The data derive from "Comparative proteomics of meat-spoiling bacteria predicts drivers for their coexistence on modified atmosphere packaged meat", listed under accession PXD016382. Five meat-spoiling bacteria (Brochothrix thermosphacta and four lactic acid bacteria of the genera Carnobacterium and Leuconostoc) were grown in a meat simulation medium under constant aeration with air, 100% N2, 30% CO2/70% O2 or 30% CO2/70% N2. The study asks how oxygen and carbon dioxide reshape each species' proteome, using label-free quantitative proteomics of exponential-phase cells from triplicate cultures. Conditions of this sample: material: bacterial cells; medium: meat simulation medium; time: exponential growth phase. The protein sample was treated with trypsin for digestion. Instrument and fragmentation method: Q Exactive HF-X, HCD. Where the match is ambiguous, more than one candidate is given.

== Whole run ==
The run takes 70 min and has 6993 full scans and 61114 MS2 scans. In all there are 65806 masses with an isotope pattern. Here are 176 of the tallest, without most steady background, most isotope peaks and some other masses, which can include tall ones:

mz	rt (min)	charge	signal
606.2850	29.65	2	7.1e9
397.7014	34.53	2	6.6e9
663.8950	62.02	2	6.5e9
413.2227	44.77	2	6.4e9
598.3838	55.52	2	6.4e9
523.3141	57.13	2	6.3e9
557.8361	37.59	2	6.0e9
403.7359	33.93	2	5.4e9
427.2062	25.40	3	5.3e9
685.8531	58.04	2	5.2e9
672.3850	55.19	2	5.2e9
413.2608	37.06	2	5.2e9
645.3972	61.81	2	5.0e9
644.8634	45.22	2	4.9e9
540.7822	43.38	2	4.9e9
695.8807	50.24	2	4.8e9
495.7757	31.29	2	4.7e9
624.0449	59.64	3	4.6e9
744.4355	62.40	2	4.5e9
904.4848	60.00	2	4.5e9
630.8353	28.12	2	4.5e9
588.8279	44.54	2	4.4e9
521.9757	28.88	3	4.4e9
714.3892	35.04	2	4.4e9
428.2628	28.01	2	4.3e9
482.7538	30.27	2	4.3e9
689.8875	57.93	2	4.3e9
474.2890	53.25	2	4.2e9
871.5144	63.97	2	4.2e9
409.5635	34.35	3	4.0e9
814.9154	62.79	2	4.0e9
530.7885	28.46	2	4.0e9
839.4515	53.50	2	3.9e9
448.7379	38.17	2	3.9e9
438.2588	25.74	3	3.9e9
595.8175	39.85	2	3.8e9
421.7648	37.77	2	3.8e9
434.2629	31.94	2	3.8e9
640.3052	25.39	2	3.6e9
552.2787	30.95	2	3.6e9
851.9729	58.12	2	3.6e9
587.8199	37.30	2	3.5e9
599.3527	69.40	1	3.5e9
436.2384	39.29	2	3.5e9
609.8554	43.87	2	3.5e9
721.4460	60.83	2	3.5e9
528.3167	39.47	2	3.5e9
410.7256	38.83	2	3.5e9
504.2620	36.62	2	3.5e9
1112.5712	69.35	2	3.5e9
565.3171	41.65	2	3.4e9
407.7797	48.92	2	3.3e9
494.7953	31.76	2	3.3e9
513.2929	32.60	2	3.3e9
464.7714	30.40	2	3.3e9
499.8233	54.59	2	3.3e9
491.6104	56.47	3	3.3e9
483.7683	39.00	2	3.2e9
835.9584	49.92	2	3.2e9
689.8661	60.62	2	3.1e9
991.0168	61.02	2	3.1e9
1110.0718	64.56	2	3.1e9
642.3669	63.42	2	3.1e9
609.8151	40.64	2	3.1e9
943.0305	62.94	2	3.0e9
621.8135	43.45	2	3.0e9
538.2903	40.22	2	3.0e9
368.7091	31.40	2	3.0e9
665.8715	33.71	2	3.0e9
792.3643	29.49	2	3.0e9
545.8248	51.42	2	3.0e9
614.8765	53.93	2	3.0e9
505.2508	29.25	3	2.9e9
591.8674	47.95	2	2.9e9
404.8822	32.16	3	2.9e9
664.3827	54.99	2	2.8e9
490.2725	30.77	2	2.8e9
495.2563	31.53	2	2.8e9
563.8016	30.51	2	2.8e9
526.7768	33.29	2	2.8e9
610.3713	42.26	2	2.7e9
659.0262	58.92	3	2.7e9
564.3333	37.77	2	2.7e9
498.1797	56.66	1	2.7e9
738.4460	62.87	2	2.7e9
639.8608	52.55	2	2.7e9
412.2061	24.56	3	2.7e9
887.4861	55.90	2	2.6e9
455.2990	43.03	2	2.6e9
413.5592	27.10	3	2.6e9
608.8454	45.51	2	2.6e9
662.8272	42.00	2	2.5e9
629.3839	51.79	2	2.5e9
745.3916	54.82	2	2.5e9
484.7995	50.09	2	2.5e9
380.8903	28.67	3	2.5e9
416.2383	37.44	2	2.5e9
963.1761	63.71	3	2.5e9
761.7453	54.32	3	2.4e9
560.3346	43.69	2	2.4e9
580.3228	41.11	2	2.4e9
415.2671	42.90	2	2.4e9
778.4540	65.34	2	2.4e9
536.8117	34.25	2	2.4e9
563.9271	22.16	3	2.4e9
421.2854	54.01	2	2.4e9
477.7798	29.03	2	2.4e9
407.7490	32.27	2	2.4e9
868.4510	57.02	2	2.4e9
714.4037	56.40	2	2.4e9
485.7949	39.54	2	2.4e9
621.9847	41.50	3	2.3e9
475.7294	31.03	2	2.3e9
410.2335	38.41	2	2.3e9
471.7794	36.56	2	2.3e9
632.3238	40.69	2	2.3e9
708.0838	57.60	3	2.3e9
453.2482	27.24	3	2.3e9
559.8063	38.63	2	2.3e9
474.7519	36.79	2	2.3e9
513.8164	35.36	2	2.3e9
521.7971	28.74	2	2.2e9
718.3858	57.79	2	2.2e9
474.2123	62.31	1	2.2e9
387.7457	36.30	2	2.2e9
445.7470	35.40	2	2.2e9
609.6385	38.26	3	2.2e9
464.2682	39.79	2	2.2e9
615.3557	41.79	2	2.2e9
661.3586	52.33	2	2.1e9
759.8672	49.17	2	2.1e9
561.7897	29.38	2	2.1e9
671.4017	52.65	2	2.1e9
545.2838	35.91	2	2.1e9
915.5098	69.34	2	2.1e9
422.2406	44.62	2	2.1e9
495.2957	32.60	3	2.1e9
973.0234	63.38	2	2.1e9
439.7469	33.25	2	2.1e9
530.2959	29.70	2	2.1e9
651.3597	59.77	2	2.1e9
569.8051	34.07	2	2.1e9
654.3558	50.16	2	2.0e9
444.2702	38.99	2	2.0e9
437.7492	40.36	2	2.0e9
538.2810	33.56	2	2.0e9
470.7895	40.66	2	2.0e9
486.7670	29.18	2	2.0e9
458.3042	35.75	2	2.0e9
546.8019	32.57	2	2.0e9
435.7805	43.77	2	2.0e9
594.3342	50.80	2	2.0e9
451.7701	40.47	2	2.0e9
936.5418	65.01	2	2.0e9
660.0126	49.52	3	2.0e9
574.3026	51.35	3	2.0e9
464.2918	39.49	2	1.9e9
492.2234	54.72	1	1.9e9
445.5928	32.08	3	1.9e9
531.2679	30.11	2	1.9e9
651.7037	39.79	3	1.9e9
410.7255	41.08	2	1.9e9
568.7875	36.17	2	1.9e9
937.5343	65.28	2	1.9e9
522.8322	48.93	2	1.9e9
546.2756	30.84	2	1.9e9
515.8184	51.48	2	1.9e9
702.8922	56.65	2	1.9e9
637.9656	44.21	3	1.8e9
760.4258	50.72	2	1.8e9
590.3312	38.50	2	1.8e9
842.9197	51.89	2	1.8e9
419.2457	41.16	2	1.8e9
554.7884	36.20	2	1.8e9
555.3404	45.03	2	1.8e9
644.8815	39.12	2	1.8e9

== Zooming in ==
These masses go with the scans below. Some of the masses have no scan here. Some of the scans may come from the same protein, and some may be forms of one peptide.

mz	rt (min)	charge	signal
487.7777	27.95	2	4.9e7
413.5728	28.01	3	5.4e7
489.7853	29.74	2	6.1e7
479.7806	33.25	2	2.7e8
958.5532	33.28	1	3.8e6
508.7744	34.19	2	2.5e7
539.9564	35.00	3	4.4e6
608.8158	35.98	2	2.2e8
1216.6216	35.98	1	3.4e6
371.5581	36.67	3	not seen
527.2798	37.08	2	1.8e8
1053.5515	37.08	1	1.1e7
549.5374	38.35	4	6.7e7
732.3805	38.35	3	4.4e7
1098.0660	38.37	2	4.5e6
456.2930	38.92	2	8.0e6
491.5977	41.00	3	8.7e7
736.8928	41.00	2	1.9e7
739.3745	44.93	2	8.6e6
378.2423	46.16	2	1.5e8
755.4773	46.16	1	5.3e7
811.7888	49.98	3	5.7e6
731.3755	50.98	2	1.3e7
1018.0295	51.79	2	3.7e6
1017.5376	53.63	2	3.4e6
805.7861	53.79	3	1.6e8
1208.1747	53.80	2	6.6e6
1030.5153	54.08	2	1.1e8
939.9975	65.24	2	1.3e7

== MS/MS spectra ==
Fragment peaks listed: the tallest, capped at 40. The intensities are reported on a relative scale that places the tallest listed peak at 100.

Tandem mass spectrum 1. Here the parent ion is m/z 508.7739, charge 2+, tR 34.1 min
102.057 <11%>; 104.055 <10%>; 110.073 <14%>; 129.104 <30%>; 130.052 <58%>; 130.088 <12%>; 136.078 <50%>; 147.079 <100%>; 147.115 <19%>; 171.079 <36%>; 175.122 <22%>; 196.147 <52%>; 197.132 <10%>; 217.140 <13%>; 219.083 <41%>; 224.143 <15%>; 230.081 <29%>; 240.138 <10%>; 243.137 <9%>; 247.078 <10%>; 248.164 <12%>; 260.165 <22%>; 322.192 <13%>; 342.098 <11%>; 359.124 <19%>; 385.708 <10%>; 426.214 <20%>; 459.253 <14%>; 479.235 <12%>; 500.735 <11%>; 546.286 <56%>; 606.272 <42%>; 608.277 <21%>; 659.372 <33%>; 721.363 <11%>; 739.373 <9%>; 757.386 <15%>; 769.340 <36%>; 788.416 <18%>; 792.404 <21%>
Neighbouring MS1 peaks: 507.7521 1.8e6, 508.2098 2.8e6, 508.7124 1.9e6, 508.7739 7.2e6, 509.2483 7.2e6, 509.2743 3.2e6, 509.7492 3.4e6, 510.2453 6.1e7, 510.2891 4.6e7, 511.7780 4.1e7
Peptide call: EKGEAIEIQ - 0.35 or KEGEAIEIQ - 0.10 or anything else - 0.55
These differ by one swap of neighbours.
Interpreted peaks, taking the likeliest candidate: 102.057 a1 | 130.052 y1-17 | 147.079 y1 | 240.138 b2-18 | 243.137 y2-17 | 260.165 y2 | 739.373 b7-18 | 757.386 b7

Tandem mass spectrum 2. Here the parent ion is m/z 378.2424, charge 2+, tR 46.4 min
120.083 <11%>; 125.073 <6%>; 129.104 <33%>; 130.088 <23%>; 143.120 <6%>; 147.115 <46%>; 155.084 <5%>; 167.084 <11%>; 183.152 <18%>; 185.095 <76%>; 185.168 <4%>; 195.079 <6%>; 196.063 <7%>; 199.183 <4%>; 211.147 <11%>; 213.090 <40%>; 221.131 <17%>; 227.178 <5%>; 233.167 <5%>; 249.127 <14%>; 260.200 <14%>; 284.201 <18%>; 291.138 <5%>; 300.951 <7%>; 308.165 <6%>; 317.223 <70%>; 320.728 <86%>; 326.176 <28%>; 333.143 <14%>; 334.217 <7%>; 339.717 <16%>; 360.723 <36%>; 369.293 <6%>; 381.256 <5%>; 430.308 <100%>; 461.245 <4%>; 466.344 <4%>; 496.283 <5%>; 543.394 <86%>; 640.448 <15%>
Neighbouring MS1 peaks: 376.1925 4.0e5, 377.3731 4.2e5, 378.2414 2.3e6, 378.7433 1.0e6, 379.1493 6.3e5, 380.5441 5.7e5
Peptide call: DPLLGLK - 0.99
Interpreted peaks: 129.104 y1-18 | 130.088 y1-17 | 147.115 y1 | 183.152 int(PL-28) | 185.095 a2 | 195.079 b2-18 | 199.183 int(LL-28) | 211.147 int(PL) | 213.090 b2 | 227.178 int(LL) | 260.200 y2 | 284.201 int(LLG) | 308.165 b3-18 | 317.223 y3 | 320.728 y6(2+) | 326.176 b3 | 381.256 int(PLLG) | 430.308 y4 | 496.283 b5 | 543.394 y5 | 640.448 y6

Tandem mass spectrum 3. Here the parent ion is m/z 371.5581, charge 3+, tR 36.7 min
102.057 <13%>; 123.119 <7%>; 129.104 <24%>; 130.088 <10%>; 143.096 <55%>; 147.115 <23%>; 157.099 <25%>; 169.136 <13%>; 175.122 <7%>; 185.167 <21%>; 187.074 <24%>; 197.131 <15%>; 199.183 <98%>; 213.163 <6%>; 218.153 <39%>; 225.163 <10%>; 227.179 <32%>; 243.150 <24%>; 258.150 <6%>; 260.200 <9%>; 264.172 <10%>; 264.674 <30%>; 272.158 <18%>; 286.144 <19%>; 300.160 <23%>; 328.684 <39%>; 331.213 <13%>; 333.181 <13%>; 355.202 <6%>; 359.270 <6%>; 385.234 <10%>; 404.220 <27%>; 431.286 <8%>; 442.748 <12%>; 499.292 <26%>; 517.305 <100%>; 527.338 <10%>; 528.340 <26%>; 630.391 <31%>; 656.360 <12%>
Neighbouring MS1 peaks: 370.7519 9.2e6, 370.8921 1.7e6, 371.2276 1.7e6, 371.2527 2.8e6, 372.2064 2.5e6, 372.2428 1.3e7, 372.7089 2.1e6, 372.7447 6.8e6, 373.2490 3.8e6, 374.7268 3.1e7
Peptide call: no reliable match

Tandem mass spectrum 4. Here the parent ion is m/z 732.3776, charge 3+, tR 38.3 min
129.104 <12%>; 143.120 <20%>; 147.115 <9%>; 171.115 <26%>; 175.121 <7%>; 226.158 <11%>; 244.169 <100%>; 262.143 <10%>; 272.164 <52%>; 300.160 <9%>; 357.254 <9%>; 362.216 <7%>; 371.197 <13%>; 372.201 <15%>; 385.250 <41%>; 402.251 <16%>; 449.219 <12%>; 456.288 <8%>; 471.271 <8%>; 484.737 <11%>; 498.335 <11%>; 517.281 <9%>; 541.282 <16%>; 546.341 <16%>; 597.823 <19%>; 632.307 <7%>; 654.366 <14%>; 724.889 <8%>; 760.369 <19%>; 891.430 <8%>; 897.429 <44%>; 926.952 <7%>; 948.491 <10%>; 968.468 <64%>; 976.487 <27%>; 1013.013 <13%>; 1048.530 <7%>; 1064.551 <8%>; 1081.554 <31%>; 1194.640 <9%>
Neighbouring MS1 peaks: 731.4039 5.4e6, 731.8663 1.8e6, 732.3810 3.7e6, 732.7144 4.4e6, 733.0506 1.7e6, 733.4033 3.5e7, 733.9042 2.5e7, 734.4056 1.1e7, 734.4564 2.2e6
Peptide call: VAEGDTIHRGEALTEGSIDPK - 0.90
Interpreted peaks: 129.104 y1-18 | 143.120 a2 | 147.115 y1 | 171.115 b2 | 226.158 y2-18 | 244.169 y2 | 272.164 a3 | 300.160 b3 | 371.197 int(GEAL) | 948.491 y18(2+) | 976.487 b19(2+) | 1013.013 y19(2+) | 1048.530 y20(2+)

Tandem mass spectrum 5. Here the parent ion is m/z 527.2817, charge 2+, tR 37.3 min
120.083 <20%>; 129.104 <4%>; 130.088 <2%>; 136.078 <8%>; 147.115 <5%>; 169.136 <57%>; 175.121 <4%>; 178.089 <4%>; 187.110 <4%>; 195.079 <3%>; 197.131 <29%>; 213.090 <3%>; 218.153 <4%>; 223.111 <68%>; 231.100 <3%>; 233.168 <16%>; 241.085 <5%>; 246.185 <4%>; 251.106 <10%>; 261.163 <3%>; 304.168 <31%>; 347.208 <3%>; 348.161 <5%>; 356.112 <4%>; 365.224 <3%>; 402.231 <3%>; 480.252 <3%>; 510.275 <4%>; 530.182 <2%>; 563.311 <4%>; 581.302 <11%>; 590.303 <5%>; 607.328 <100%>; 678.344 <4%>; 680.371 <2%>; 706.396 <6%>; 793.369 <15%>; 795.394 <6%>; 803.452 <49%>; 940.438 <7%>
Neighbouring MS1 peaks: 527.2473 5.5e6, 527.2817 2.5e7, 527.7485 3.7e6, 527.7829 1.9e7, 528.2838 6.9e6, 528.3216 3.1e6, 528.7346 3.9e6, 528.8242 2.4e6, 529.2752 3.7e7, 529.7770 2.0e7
Peptide call: SYPVPYTAR - 0.99
Interpreted peaks: 136.078 immonium Y | 169.136 int(PV-28) | 175.121 y1 | 197.131 int(PV) | 223.111 a2 | 251.106 b2 | 304.168 y5(2+) | 347.208 y3 | 348.161 b3 | 402.231 y7(2+) | 510.275 y4 | 590.303 y5-17 | 607.328 y5 | 706.396 y6 | 803.452 y7
Likely also present: EEDVTDFAK (2+, m/z 527.25): 147.115 y1 | 218.153 y2 | 365.224 y3 | 480.252 y4 | 581.302 y5 | 680.371 y6 | 795.394 y7

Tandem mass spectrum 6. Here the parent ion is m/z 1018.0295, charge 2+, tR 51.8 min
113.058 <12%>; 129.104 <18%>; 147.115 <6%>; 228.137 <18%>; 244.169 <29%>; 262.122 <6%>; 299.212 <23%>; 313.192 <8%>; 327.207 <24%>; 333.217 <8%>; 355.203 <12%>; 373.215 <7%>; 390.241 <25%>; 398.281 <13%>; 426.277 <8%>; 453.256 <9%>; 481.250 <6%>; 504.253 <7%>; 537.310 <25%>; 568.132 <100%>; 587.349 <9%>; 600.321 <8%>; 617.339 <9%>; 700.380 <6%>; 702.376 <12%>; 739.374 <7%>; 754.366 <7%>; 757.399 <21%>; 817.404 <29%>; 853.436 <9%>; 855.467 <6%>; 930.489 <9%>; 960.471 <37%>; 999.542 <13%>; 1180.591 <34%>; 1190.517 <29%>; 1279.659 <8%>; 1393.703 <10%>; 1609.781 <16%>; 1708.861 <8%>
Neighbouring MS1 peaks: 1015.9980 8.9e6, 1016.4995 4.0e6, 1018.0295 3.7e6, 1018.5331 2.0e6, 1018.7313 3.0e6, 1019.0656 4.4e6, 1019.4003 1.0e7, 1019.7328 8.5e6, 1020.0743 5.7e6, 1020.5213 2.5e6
Peptide call: GIGVVSENVYSIN(deam)DTIEPK - 0.99
Interpreted peaks: 129.104 y1-18 | 147.115 y1 | 228.137 b3 | 244.169 y2 | 299.212 a4 | 327.207 b4 | 355.203 y3-18 | 373.215 y3 | 398.281 a5 | 426.277 b5 | 587.349 y5 | 702.376 y6 | 739.374 b8-17 | 817.404 y7 | 855.467 b9 | 930.489 y8 | 1180.591 y10 | 1279.659 y11 | 1393.703 y12 | 1609.781 y14 | 1708.861 y15

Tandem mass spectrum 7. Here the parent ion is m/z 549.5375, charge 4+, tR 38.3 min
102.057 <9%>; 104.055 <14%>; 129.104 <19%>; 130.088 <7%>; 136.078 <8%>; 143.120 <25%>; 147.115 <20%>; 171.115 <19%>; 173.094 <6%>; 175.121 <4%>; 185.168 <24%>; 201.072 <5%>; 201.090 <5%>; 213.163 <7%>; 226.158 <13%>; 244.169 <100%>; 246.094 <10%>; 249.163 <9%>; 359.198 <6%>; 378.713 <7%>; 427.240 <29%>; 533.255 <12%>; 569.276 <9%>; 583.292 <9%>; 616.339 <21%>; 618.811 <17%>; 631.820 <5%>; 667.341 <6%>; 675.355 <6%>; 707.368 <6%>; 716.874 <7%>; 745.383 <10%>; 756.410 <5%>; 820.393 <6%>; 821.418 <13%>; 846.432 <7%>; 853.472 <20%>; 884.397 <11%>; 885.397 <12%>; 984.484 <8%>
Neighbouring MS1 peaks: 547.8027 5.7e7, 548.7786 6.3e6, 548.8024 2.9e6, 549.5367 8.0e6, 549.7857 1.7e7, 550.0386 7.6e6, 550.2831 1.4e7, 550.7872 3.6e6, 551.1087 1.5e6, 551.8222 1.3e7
The same neutral mass as scan 4, at another charge and at about the same time. Shared peaks include that scan's b2, y1 and y2.
Peptide call: VAEGDTIHRGEALTEGSIDPK - 0.90
Interpreted peaks: 102.057 immonium E | 129.104 y1-18 | 130.088 y1-17 | 143.120 a2 | 147.115 y1 | 171.115 b2 | 173.094 int(AE-28) | 201.090 int(AE) | 226.158 y2-18 | 244.169 y2 | 359.198 y3 | 583.292 b11(2+) | 616.339 y6 | 618.811 b12(2+) | 675.355 b13(2+) | 716.874 b14-18(2+) | 745.383 y7 | 846.432 y8

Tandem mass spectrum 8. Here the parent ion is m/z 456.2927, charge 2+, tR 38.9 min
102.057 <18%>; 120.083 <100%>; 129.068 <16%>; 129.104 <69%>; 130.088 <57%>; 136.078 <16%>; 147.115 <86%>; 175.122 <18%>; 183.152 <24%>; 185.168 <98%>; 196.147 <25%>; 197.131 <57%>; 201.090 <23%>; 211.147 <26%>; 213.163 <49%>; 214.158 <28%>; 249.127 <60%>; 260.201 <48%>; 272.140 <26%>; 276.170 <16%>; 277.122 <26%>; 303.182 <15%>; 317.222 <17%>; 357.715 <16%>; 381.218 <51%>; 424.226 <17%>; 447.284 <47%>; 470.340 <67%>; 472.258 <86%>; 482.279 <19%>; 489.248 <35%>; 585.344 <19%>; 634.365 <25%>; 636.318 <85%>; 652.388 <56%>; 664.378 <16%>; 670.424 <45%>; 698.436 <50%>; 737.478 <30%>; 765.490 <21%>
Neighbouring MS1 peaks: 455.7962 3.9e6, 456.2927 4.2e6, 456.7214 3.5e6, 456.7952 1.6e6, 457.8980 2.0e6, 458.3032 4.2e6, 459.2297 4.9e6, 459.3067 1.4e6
Compared with scan 2, this peptide measures about 156.10 Da heavier. The peaks in common include that scan's y1, y2 and y3. Moved by the same mass: scan 2's b3 to 482.279 (b4 here), b5 to 652.388 (b6 here).
Peptide call: RDPLLGLK - 0.99
Interpreted peaks: 129.104 y1-18 | 130.088 y1-17 | 147.115 y1 | 260.201 y2 | 272.140 b2 | 317.222 y3 | 447.284 p-18(2+) | 482.279 b4 | 652.388 b6

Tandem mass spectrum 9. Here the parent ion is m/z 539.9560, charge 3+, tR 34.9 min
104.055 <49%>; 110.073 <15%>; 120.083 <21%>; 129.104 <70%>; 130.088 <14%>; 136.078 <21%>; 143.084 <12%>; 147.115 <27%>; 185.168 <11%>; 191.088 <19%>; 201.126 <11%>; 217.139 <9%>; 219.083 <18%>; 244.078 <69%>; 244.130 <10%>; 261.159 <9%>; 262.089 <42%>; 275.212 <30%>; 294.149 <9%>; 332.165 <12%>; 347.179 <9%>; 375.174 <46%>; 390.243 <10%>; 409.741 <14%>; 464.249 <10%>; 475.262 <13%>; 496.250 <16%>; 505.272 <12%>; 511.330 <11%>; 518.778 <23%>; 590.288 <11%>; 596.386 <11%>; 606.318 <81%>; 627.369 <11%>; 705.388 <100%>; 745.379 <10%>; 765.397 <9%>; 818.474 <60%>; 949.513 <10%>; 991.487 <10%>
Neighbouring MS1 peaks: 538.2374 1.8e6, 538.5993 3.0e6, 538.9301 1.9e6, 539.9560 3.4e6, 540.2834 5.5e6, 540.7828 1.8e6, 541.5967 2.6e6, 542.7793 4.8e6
Peptide call: KTIFHPEN(deam)GSVIM(ox)K - 0.70 or anything else - 0.30
Interpreted peaks: 104.055 immonium M | 110.073 immonium H | 120.083 immonium F | 129.104 y1-18 | 130.088 y1-17 | 147.115 y1 | 244.130 int(GSV) | 294.149 y2 | 464.249 y9-64(2+) | 496.250 y9(2+) | 606.318 b11(2+) | 627.369 b5 | 745.379 y13(2+) | 765.397 y7 | 991.487 y9

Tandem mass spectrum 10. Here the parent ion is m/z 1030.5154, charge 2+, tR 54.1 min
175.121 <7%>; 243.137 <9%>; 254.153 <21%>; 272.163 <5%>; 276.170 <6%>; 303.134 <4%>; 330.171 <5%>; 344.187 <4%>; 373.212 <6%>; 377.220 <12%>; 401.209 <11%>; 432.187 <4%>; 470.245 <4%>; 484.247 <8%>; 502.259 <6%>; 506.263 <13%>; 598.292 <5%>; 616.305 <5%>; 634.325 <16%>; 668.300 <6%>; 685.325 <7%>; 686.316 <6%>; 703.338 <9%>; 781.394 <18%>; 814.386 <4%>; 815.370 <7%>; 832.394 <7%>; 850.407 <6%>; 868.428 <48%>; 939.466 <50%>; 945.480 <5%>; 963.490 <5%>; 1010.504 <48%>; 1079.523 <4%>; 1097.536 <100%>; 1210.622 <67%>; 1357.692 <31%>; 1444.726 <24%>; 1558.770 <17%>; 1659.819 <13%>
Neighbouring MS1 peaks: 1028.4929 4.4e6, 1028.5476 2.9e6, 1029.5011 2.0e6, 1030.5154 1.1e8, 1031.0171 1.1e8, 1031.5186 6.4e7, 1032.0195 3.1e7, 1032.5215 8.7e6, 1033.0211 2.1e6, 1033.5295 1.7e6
Peptide call: ASLETNSFLSAASFQETTR - 0.99
Interpreted peaks: 175.121 y1 | 243.137 int(LE) | 254.153 b3-18 | 272.163 b3 | 276.170 y2 | 303.134 int(TNS) | 330.171 int(SLE) | 344.187 int(LET) | 373.212 a4 | 377.220 y3 | 401.209 b4 | 484.247 b5-18 | 502.259 b5 | 506.263 y4 | 598.292 b6-18 | 616.305 b6 | 634.325 y5 | 685.325 b7-18 | 703.338 b7 | 781.394 y6 | 832.394 b8-18 | 850.407 b8 | 868.428 y7 | 939.466 y8 | 945.480 b9-18 | 963.490 b9 | 1010.504 y9 | 1079.523 y10-18 | 1097.536 y10 | 1210.622 y11 | 1357.692 y12 | 1444.726 y13 | 1558.770 y14 | 1659.819 y15

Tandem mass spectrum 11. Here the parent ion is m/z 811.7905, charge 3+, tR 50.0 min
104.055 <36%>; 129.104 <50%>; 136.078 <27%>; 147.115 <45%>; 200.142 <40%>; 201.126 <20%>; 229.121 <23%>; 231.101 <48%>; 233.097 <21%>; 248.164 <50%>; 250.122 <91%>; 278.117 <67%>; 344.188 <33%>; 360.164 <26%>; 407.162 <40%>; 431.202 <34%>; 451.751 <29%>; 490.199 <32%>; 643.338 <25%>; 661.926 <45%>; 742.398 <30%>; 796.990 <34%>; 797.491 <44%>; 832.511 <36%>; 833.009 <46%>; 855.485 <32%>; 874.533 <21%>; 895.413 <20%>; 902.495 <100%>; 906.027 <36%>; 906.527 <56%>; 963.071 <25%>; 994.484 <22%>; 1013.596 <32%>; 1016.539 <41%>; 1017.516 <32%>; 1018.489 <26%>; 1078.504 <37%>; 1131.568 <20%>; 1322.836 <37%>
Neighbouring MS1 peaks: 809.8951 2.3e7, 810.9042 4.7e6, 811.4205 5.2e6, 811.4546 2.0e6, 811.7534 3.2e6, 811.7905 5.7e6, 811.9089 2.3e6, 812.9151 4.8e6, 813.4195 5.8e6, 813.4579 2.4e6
Peptide call: NYETIM(ox)AGNVPATGRPVLLGITK with an M+2 precursor - 0.85 or anything else - 0.15
Interpreted peaks: 104.055 immonium M | 129.104 y1-18 | 136.078 immonium Y | 147.115 y1 | 201.126 y4-17(2+) | 248.164 y2 | 250.122 a2 | 278.117 b2 | 344.188 int(ETI) | 407.162 b3 | 490.199 b4-18 | 661.926 y13(2+) | 796.990 y16(2+) | 797.491 y16(2+) 13C | 832.511 y17(2+) | 833.009 y17(2+) 13C | 906.027 y18(2+) | 906.527 y18(2+) 13C | 1322.836 y13

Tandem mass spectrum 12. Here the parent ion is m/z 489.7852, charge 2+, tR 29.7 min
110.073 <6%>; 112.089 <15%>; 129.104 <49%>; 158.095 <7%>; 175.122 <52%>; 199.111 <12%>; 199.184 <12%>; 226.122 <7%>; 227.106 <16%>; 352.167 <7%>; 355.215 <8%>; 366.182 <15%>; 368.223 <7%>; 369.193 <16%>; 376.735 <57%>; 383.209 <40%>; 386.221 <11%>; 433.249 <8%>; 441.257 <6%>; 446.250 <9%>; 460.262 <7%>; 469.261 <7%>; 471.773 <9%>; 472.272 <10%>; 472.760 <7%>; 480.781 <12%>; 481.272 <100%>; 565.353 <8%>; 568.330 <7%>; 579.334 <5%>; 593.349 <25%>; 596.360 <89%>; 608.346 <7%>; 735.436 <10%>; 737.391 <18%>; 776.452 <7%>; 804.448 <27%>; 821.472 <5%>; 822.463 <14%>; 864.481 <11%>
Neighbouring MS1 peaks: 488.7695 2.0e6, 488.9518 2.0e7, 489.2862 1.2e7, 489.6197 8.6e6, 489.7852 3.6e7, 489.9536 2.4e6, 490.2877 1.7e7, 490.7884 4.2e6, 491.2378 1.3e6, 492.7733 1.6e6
Peptide call: none found

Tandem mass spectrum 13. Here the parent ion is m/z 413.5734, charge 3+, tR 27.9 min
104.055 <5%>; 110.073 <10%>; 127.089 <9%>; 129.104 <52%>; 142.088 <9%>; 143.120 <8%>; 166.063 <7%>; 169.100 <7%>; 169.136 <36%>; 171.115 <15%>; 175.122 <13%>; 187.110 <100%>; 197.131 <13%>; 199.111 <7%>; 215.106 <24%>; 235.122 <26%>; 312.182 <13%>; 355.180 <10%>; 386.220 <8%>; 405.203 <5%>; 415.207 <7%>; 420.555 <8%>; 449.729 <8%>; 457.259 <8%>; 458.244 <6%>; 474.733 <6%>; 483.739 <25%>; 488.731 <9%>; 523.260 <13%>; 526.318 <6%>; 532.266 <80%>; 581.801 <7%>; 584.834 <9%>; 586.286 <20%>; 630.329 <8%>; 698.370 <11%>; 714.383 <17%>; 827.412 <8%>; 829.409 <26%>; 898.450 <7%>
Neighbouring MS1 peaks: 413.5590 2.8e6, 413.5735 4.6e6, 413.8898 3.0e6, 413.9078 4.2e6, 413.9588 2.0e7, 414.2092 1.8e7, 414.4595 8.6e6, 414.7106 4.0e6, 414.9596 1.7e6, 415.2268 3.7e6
Peptide call: LKVAEGDTIHR - 0.90
Interpreted peaks: 110.073 immonium H | 175.122 y1 | 312.182 y2 | 405.203 y7-18(2+) | 449.729 y8(2+) | 526.318 y4 | 698.370 y6 | 827.412 y7 | 898.450 y8

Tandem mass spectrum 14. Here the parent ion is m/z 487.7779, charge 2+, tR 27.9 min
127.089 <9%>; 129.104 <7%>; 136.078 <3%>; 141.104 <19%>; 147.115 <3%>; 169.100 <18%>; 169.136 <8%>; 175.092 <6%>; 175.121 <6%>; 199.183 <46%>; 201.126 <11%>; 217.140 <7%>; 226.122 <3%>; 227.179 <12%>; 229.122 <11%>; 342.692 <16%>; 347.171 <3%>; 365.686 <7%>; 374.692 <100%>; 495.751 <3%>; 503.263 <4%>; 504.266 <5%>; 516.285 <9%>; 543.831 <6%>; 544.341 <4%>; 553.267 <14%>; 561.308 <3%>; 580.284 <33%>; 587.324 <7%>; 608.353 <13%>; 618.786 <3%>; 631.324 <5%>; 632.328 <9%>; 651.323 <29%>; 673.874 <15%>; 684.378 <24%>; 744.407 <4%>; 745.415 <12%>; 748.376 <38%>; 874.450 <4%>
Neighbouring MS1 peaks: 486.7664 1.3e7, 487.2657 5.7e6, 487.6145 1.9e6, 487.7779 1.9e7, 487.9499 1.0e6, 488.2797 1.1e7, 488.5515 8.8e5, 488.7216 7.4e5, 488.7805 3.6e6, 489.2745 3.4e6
Peptide call: IIPAGTGM(ox)AK - 0.90
Interpreted peaks: 129.104 y1-18 | 141.104 int(PA-28) | 147.115 y1 | 169.100 int(PA) | 199.183 a2 | 201.126 y2-17 | 226.122 int(PAG) | 227.179 b2 | 342.692 y8-64(2+) | 365.686 y8-18(2+) | 374.692 y8(2+) | 516.285 y6-64 | 580.284 y6 | 587.324 y7-64 | 651.323 y7 | 684.378 y8-64 | 748.376 y8

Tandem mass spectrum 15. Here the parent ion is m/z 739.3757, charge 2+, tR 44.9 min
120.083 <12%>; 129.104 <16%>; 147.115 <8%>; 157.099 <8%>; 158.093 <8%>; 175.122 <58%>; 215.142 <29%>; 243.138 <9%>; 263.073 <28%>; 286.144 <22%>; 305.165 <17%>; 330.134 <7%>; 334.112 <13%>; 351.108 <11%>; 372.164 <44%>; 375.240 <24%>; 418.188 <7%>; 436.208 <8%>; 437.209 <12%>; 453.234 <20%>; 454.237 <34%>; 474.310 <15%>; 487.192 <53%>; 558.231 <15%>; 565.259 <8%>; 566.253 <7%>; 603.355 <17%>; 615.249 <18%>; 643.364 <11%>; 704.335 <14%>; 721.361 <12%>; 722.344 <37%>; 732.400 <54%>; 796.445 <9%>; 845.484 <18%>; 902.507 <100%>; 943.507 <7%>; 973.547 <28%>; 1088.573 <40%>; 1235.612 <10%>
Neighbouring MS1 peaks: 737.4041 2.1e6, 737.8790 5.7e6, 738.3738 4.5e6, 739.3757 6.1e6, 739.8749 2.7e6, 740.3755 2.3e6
Peptide call: EIM(ox)DAGIEEVSIR - 0.99
Interpreted peaks: 158.093 y1-17 | 175.122 y1 | 215.142 a2 | 243.138 b2 | 263.073 int(M(ox)D) | 334.112 int(M(ox)DA) | 372.164 b3-18 | 375.240 y3 | 474.310 y4 | 487.192 b4-18 | 558.231 b5-18 | 603.355 y5 | 615.249 b6-18 | 732.400 y6 | 845.484 y7 | 902.507 y8 | 973.547 y9 | 1088.573 y10 | 1235.612 y11

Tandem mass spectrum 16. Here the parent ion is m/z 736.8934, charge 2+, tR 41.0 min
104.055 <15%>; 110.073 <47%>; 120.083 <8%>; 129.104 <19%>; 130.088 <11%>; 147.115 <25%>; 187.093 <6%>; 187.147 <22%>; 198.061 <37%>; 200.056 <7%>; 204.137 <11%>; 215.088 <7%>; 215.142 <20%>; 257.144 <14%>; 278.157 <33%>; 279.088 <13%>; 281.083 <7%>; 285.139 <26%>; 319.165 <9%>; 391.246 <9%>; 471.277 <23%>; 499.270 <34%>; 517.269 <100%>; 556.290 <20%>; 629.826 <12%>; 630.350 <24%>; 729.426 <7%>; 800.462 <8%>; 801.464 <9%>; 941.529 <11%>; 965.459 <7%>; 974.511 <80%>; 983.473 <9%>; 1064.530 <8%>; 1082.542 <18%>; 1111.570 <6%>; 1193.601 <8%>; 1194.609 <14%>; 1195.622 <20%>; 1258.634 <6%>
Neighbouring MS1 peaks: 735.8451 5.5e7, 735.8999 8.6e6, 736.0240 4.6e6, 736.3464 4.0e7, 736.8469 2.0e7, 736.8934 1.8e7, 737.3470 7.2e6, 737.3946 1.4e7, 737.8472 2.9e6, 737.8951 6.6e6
Peptide call: TIFHPENGSVIMK - 0.99
Interpreted peaks: 104.055 immonium M | 110.073 immonium H | 120.083 immonium F | 129.104 y1-18 | 130.088 y1-17 | 147.115 y1 | 187.147 a2 | 215.142 b2 | 257.144 int(FH-28) | 278.157 y2 | 285.139 int(FH) | 391.246 y3 | 471.277 a4 | 499.270 b4 | 556.290 y10(2+) | 629.826 y11(2+) | 965.459 b9-18 | 974.511 y9 | 983.473 b9 | 1064.530 b10-18 | 1082.542 b10 | 1111.570 y10 | 1195.622 b11 | 1258.634 y11
Likely also present: M(ox)MGDGYAVIPTDGK (2+, m/z 735.85): 204.137 y2 | 279.088 b2 | 319.165 y3 | 517.269 y5 | 729.426 y7 | 800.462 y8

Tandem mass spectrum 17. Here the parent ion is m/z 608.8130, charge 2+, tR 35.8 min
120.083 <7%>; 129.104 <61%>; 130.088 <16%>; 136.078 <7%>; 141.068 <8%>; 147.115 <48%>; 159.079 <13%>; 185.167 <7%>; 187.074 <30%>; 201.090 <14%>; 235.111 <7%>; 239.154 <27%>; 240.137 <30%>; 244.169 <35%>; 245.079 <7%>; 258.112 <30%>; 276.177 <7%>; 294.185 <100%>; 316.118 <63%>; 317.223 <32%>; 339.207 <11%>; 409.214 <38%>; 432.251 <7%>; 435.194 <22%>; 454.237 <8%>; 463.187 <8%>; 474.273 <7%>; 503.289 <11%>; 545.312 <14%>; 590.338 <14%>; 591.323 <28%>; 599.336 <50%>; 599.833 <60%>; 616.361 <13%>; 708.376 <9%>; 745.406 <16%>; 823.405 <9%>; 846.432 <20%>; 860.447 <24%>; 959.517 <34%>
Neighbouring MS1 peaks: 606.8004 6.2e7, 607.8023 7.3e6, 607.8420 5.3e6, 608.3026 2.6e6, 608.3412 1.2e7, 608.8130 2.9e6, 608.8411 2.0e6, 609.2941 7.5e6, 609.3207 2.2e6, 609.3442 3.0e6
Relative to scan 7, this peptide measures about 978.51 Da lighter. Shared peaks include that scan's y1, y2 and y8.
Peptide call: GEALTEGSIDPK - 0.90
Interpreted peaks: 129.104 y1-18 | 130.088 y1-17 | 147.115 y1 | 159.079 a2 | 187.074 b2 | 244.169 y2 | 258.112 b3 | 454.237 b5-18 | 846.432 y8 | 959.517 y9

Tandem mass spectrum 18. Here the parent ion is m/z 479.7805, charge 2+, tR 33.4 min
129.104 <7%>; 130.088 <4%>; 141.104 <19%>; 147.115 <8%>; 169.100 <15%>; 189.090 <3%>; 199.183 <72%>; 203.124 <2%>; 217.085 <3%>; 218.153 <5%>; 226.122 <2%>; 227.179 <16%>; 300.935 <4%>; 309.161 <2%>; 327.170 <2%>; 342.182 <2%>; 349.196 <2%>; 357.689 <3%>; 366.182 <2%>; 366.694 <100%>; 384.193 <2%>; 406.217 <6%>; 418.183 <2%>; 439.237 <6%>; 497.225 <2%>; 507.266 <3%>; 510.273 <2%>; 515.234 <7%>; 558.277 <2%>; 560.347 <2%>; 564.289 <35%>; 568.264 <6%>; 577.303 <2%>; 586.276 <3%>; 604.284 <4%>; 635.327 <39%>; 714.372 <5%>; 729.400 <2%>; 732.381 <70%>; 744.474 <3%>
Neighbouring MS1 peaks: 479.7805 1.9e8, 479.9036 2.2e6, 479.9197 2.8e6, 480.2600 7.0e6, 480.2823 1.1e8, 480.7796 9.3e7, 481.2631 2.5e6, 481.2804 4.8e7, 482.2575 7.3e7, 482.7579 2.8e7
Relative to scan 14, this peptide measures about 15.99 Da lighter. Recurring here: that scan's b2 and y1. Shifted by that mass, divided by the ion's charge: scan 14's y6 to 564.289, y7 to 635.327, y8 to 732.381, y8(2+) to 366.694.
Peptide call: IIPAGTGMAK - 0.99
Interpreted peaks: 129.104 y1-18 | 130.088 y1-17 | 141.104 int(PA-28) | 147.115 y1 | 169.100 int(PA) | 199.183 a2 | 218.153 y2 | 226.122 int(PAG) | 227.179 b2 | 309.161 y7-18(2+) | 327.170 int(PAGT) | 349.196 y3 | 357.689 y8-18(2+) | 366.694 y8(2+) | 384.193 int(PAGTG) | 406.217 y4 | 507.266 y5 | 515.234 int(PAGTGM) | 564.289 y6 | 635.327 y7 | 714.372 y8-18 | 732.381 y8

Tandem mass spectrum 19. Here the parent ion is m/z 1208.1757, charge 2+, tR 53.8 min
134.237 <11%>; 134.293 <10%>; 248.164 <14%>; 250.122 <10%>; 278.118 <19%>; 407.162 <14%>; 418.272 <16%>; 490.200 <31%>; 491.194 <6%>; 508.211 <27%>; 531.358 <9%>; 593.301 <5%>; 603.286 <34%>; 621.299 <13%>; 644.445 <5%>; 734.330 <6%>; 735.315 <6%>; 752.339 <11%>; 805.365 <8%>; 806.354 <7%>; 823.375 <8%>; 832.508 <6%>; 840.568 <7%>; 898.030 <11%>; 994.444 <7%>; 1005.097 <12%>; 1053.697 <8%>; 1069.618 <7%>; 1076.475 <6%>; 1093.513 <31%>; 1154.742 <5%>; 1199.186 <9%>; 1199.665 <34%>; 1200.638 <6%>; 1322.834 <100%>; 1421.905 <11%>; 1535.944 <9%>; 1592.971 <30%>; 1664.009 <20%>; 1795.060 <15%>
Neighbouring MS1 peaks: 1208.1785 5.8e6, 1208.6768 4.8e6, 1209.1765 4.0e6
Peptide call: NYETIMAGNVPATGRPVLLGITK - 0.99
Interpreted peaks: 248.164 y2 | 250.122 a2 | 278.118 b2 | 407.162 b3 | 418.272 y4 | 490.200 b4-18 | 508.211 b4 | 531.358 y5 | 593.301 a5 | 603.286 b5-18 | 621.299 b5 | 644.445 y6 | 734.330 b6-18 | 735.315 b6-17 | 752.339 b6 | 805.365 b7-18 | 806.354 b7-17 | 823.375 b7 | 832.508 y17(2+) | 840.568 y8 | 898.030 y18(2+) | 994.444 b9 | 1005.097 y20(2+) | 1053.697 y10 | 1069.618 y21(2+) | 1093.513 b10 | 1154.742 y11 | 1199.665 p-17(2+) | 1322.834 y13 | 1421.905 y14 | 1535.944 y15 | 1592.971 y16 | 1664.009 y17 | 1795.060 y18

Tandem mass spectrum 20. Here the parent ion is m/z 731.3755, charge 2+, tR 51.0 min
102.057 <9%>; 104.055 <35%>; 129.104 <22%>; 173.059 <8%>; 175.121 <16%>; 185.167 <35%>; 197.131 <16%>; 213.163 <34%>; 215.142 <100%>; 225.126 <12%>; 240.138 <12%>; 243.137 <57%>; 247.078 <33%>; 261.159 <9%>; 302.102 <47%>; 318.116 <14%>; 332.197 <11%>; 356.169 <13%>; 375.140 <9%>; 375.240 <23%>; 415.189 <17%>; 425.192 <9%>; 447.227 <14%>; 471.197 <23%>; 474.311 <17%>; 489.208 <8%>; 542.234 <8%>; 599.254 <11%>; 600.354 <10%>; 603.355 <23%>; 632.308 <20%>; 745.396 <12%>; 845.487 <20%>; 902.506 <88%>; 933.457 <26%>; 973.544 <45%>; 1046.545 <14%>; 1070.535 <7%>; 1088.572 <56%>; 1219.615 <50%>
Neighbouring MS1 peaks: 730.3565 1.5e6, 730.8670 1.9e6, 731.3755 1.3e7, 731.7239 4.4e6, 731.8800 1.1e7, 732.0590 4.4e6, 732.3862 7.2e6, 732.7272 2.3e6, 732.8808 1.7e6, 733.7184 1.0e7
Against scan 15, the neutral mass is about 16.00 Da lighter. Recurring here: scan 15's y1, y3, y4, y5, y7, y8, y9 and y10. Shifted by that mass: that scan's y11 to 1219.615.
Peptide call: EIMDAGIEEVSIR - 0.99
Interpreted peaks: 102.057 a1 | 104.055 immonium M | 175.121 y1 | 215.142 a2 | 225.126 b2-18 | 243.137 b2 | 247.078 int(MD) | 318.116 int(MDA) | 356.169 b3-18 | 375.140 int(MDAG) | 375.240 y3 | 471.197 b4-18 | 474.311 y4 | 489.208 b4 | 542.234 b5-18 | 599.254 b6-18 | 603.355 y5 | 845.487 y7 | 902.506 y8 | 973.544 y9 | 1088.572 y10 | 1219.615 y11

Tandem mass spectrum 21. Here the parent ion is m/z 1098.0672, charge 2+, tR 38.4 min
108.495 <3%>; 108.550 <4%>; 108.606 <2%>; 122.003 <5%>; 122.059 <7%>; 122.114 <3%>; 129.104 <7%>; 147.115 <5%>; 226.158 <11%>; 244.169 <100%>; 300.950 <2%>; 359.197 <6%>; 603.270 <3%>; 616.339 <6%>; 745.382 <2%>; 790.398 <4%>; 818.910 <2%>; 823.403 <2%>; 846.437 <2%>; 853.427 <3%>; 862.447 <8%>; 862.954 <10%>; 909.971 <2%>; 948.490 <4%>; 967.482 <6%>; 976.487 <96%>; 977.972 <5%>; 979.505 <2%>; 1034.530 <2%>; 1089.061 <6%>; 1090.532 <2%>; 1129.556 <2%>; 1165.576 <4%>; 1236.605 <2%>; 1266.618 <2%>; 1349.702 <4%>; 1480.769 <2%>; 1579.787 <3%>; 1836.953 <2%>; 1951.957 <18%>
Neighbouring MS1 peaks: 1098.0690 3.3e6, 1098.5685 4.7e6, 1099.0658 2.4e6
Same neutral mass as scan 7, at another charge and at about the same time. Shared peaks include scan 7's y1, y2, y3, y6, y7 and y8.
Peptide call: VAEGDTIHRGEALTEGSIDPK - 0.99
Interpreted peaks: 129.104 y1-18 | 147.115 y1 | 226.158 y2-18 | 244.169 y2 | 359.197 y3 | 616.339 y6 | 745.382 y7 | 790.398 b15(2+) | 818.910 b16(2+) | 823.403 b8 | 846.437 y8 | 853.427 b17-18(2+) | 909.971 b18-18(2+) | 948.490 y18(2+) | 967.482 b19-18(2+) | 976.487 b19(2+) | 979.505 b9 | 1089.061 p-18(2+) | 1165.576 b11 | 1236.605 b12 | 1349.702 b13 | 1579.787 b15 | 1836.953 b18 | 1951.957 b19

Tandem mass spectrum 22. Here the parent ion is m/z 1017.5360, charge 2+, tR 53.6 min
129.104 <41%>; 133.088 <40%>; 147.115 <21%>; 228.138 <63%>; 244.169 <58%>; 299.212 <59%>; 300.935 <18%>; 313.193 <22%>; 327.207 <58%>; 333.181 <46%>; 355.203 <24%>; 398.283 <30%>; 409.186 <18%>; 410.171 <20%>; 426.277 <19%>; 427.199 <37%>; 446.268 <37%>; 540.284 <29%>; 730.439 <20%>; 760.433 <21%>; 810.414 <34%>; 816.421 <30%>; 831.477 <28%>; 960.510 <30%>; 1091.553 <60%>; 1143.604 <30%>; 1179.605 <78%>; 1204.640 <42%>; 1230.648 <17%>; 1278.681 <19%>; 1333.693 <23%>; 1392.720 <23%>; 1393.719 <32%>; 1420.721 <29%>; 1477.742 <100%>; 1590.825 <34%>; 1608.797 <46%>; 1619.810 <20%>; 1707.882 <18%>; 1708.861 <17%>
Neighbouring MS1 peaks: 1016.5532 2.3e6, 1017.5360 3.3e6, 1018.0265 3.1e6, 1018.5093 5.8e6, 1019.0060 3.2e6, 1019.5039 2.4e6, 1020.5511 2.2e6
Compared with scan 6, this peptide measures about 0.99 Da lighter. Recurring here: that scan's b3, b4, b5, y1 and y2. Shifted by that mass: scan 6's y7 to 816.421, y10 to 1179.605, y11 to 1278.681, y12 to 1392.720, y14 to 1608.797.
Peptide call: GIGVVSENVYSINDTIEPK - 0.99
Interpreted peaks: 129.104 y1-18 | 147.115 y1 | 228.138 b3 | 244.169 y2 | 299.212 a4 | 327.207 b4 | 355.203 y3-18 | 398.283 a5 | 426.277 b5 | 816.421 y7 | 1179.605 y10 | 1278.681 y11 | 1392.720 y12 | 1393.719 y12 13C | 1608.797 y14 | 1707.882 y15

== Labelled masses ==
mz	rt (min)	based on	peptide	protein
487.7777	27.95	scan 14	IIPAGTGM(ox)AK	rpoC
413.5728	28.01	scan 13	LKVAEGDTIHR	rpoC
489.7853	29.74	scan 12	not assigned	-
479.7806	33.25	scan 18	IIPAGTGMAK	rpoC
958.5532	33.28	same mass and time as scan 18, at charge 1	IIPAGTGMAK	rpoC
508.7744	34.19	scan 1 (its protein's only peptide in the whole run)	EKGEAIEIQ (only a guess)	Uncharacterized protein (A0A7Z8D0R9), if the peptide is right (rests on one peptide)
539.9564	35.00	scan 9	KTIFHPEN(deam)GSVIM(ox)K (uncertain)	rpoC, if the peptide is right
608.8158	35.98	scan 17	GEALTEGSIDPK	rpoC
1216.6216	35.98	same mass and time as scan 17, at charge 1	GEALTEGSIDPK	rpoC
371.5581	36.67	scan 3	not assigned	-
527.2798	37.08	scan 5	SYPVPYTAR	rpoC
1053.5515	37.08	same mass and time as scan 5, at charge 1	SYPVPYTAR	rpoC
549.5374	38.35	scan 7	VAEGDTIHRGEALTEGSIDPK	rpoC
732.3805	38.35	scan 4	VAEGDTIHRGEALTEGSIDPK	rpoC
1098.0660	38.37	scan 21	VAEGDTIHRGEALTEGSIDPK	rpoC
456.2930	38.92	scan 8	RDPLLGLK	rpoC
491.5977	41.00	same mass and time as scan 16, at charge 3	TIFHPENGSVIMK	rpoC
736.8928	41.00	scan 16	TIFHPENGSVIMK	rpoC
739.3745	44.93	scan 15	EIM(ox)DAGIEEVSIR	rpoC
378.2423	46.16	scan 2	DPLLGLK	rpoC
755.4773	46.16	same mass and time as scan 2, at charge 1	DPLLGLK	rpoC
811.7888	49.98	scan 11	NYETIM(ox)AGNVPATGRPVLLGITK with an M+2 precursor	rpoC
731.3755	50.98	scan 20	EIMDAGIEEVSIR	rpoC
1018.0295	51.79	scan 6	GIGVVSENVYSIN(deam)DTIEPK	rpoC
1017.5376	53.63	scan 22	GIGVVSENVYSINDTIEPK	rpoC
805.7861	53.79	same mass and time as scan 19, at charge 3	NYETIMAGNVPATGRPVLLGITK	rpoC
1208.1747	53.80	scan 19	NYETIMAGNVPATGRPVLLGITK	rpoC
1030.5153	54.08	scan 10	ASLETNSFLSAASFQETTR	rpoC
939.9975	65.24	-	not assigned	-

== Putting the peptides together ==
- Scans 2, 4, 5, 6, 7, 8, 10, 11, 13, 14, 15, 16, 17, 18, 19, 20, 21 and 22: 12 peptides of DNA-directed RNA polymerase subunit beta' (rpoC, A0A2R7ZTM7). These scans cover residues 851-863, 875-887, 1002-1033, 1104-1145, 1156-1163, 1171-1180 and 1188-1206 of its 1209 residues. Scan 9 may belong here too.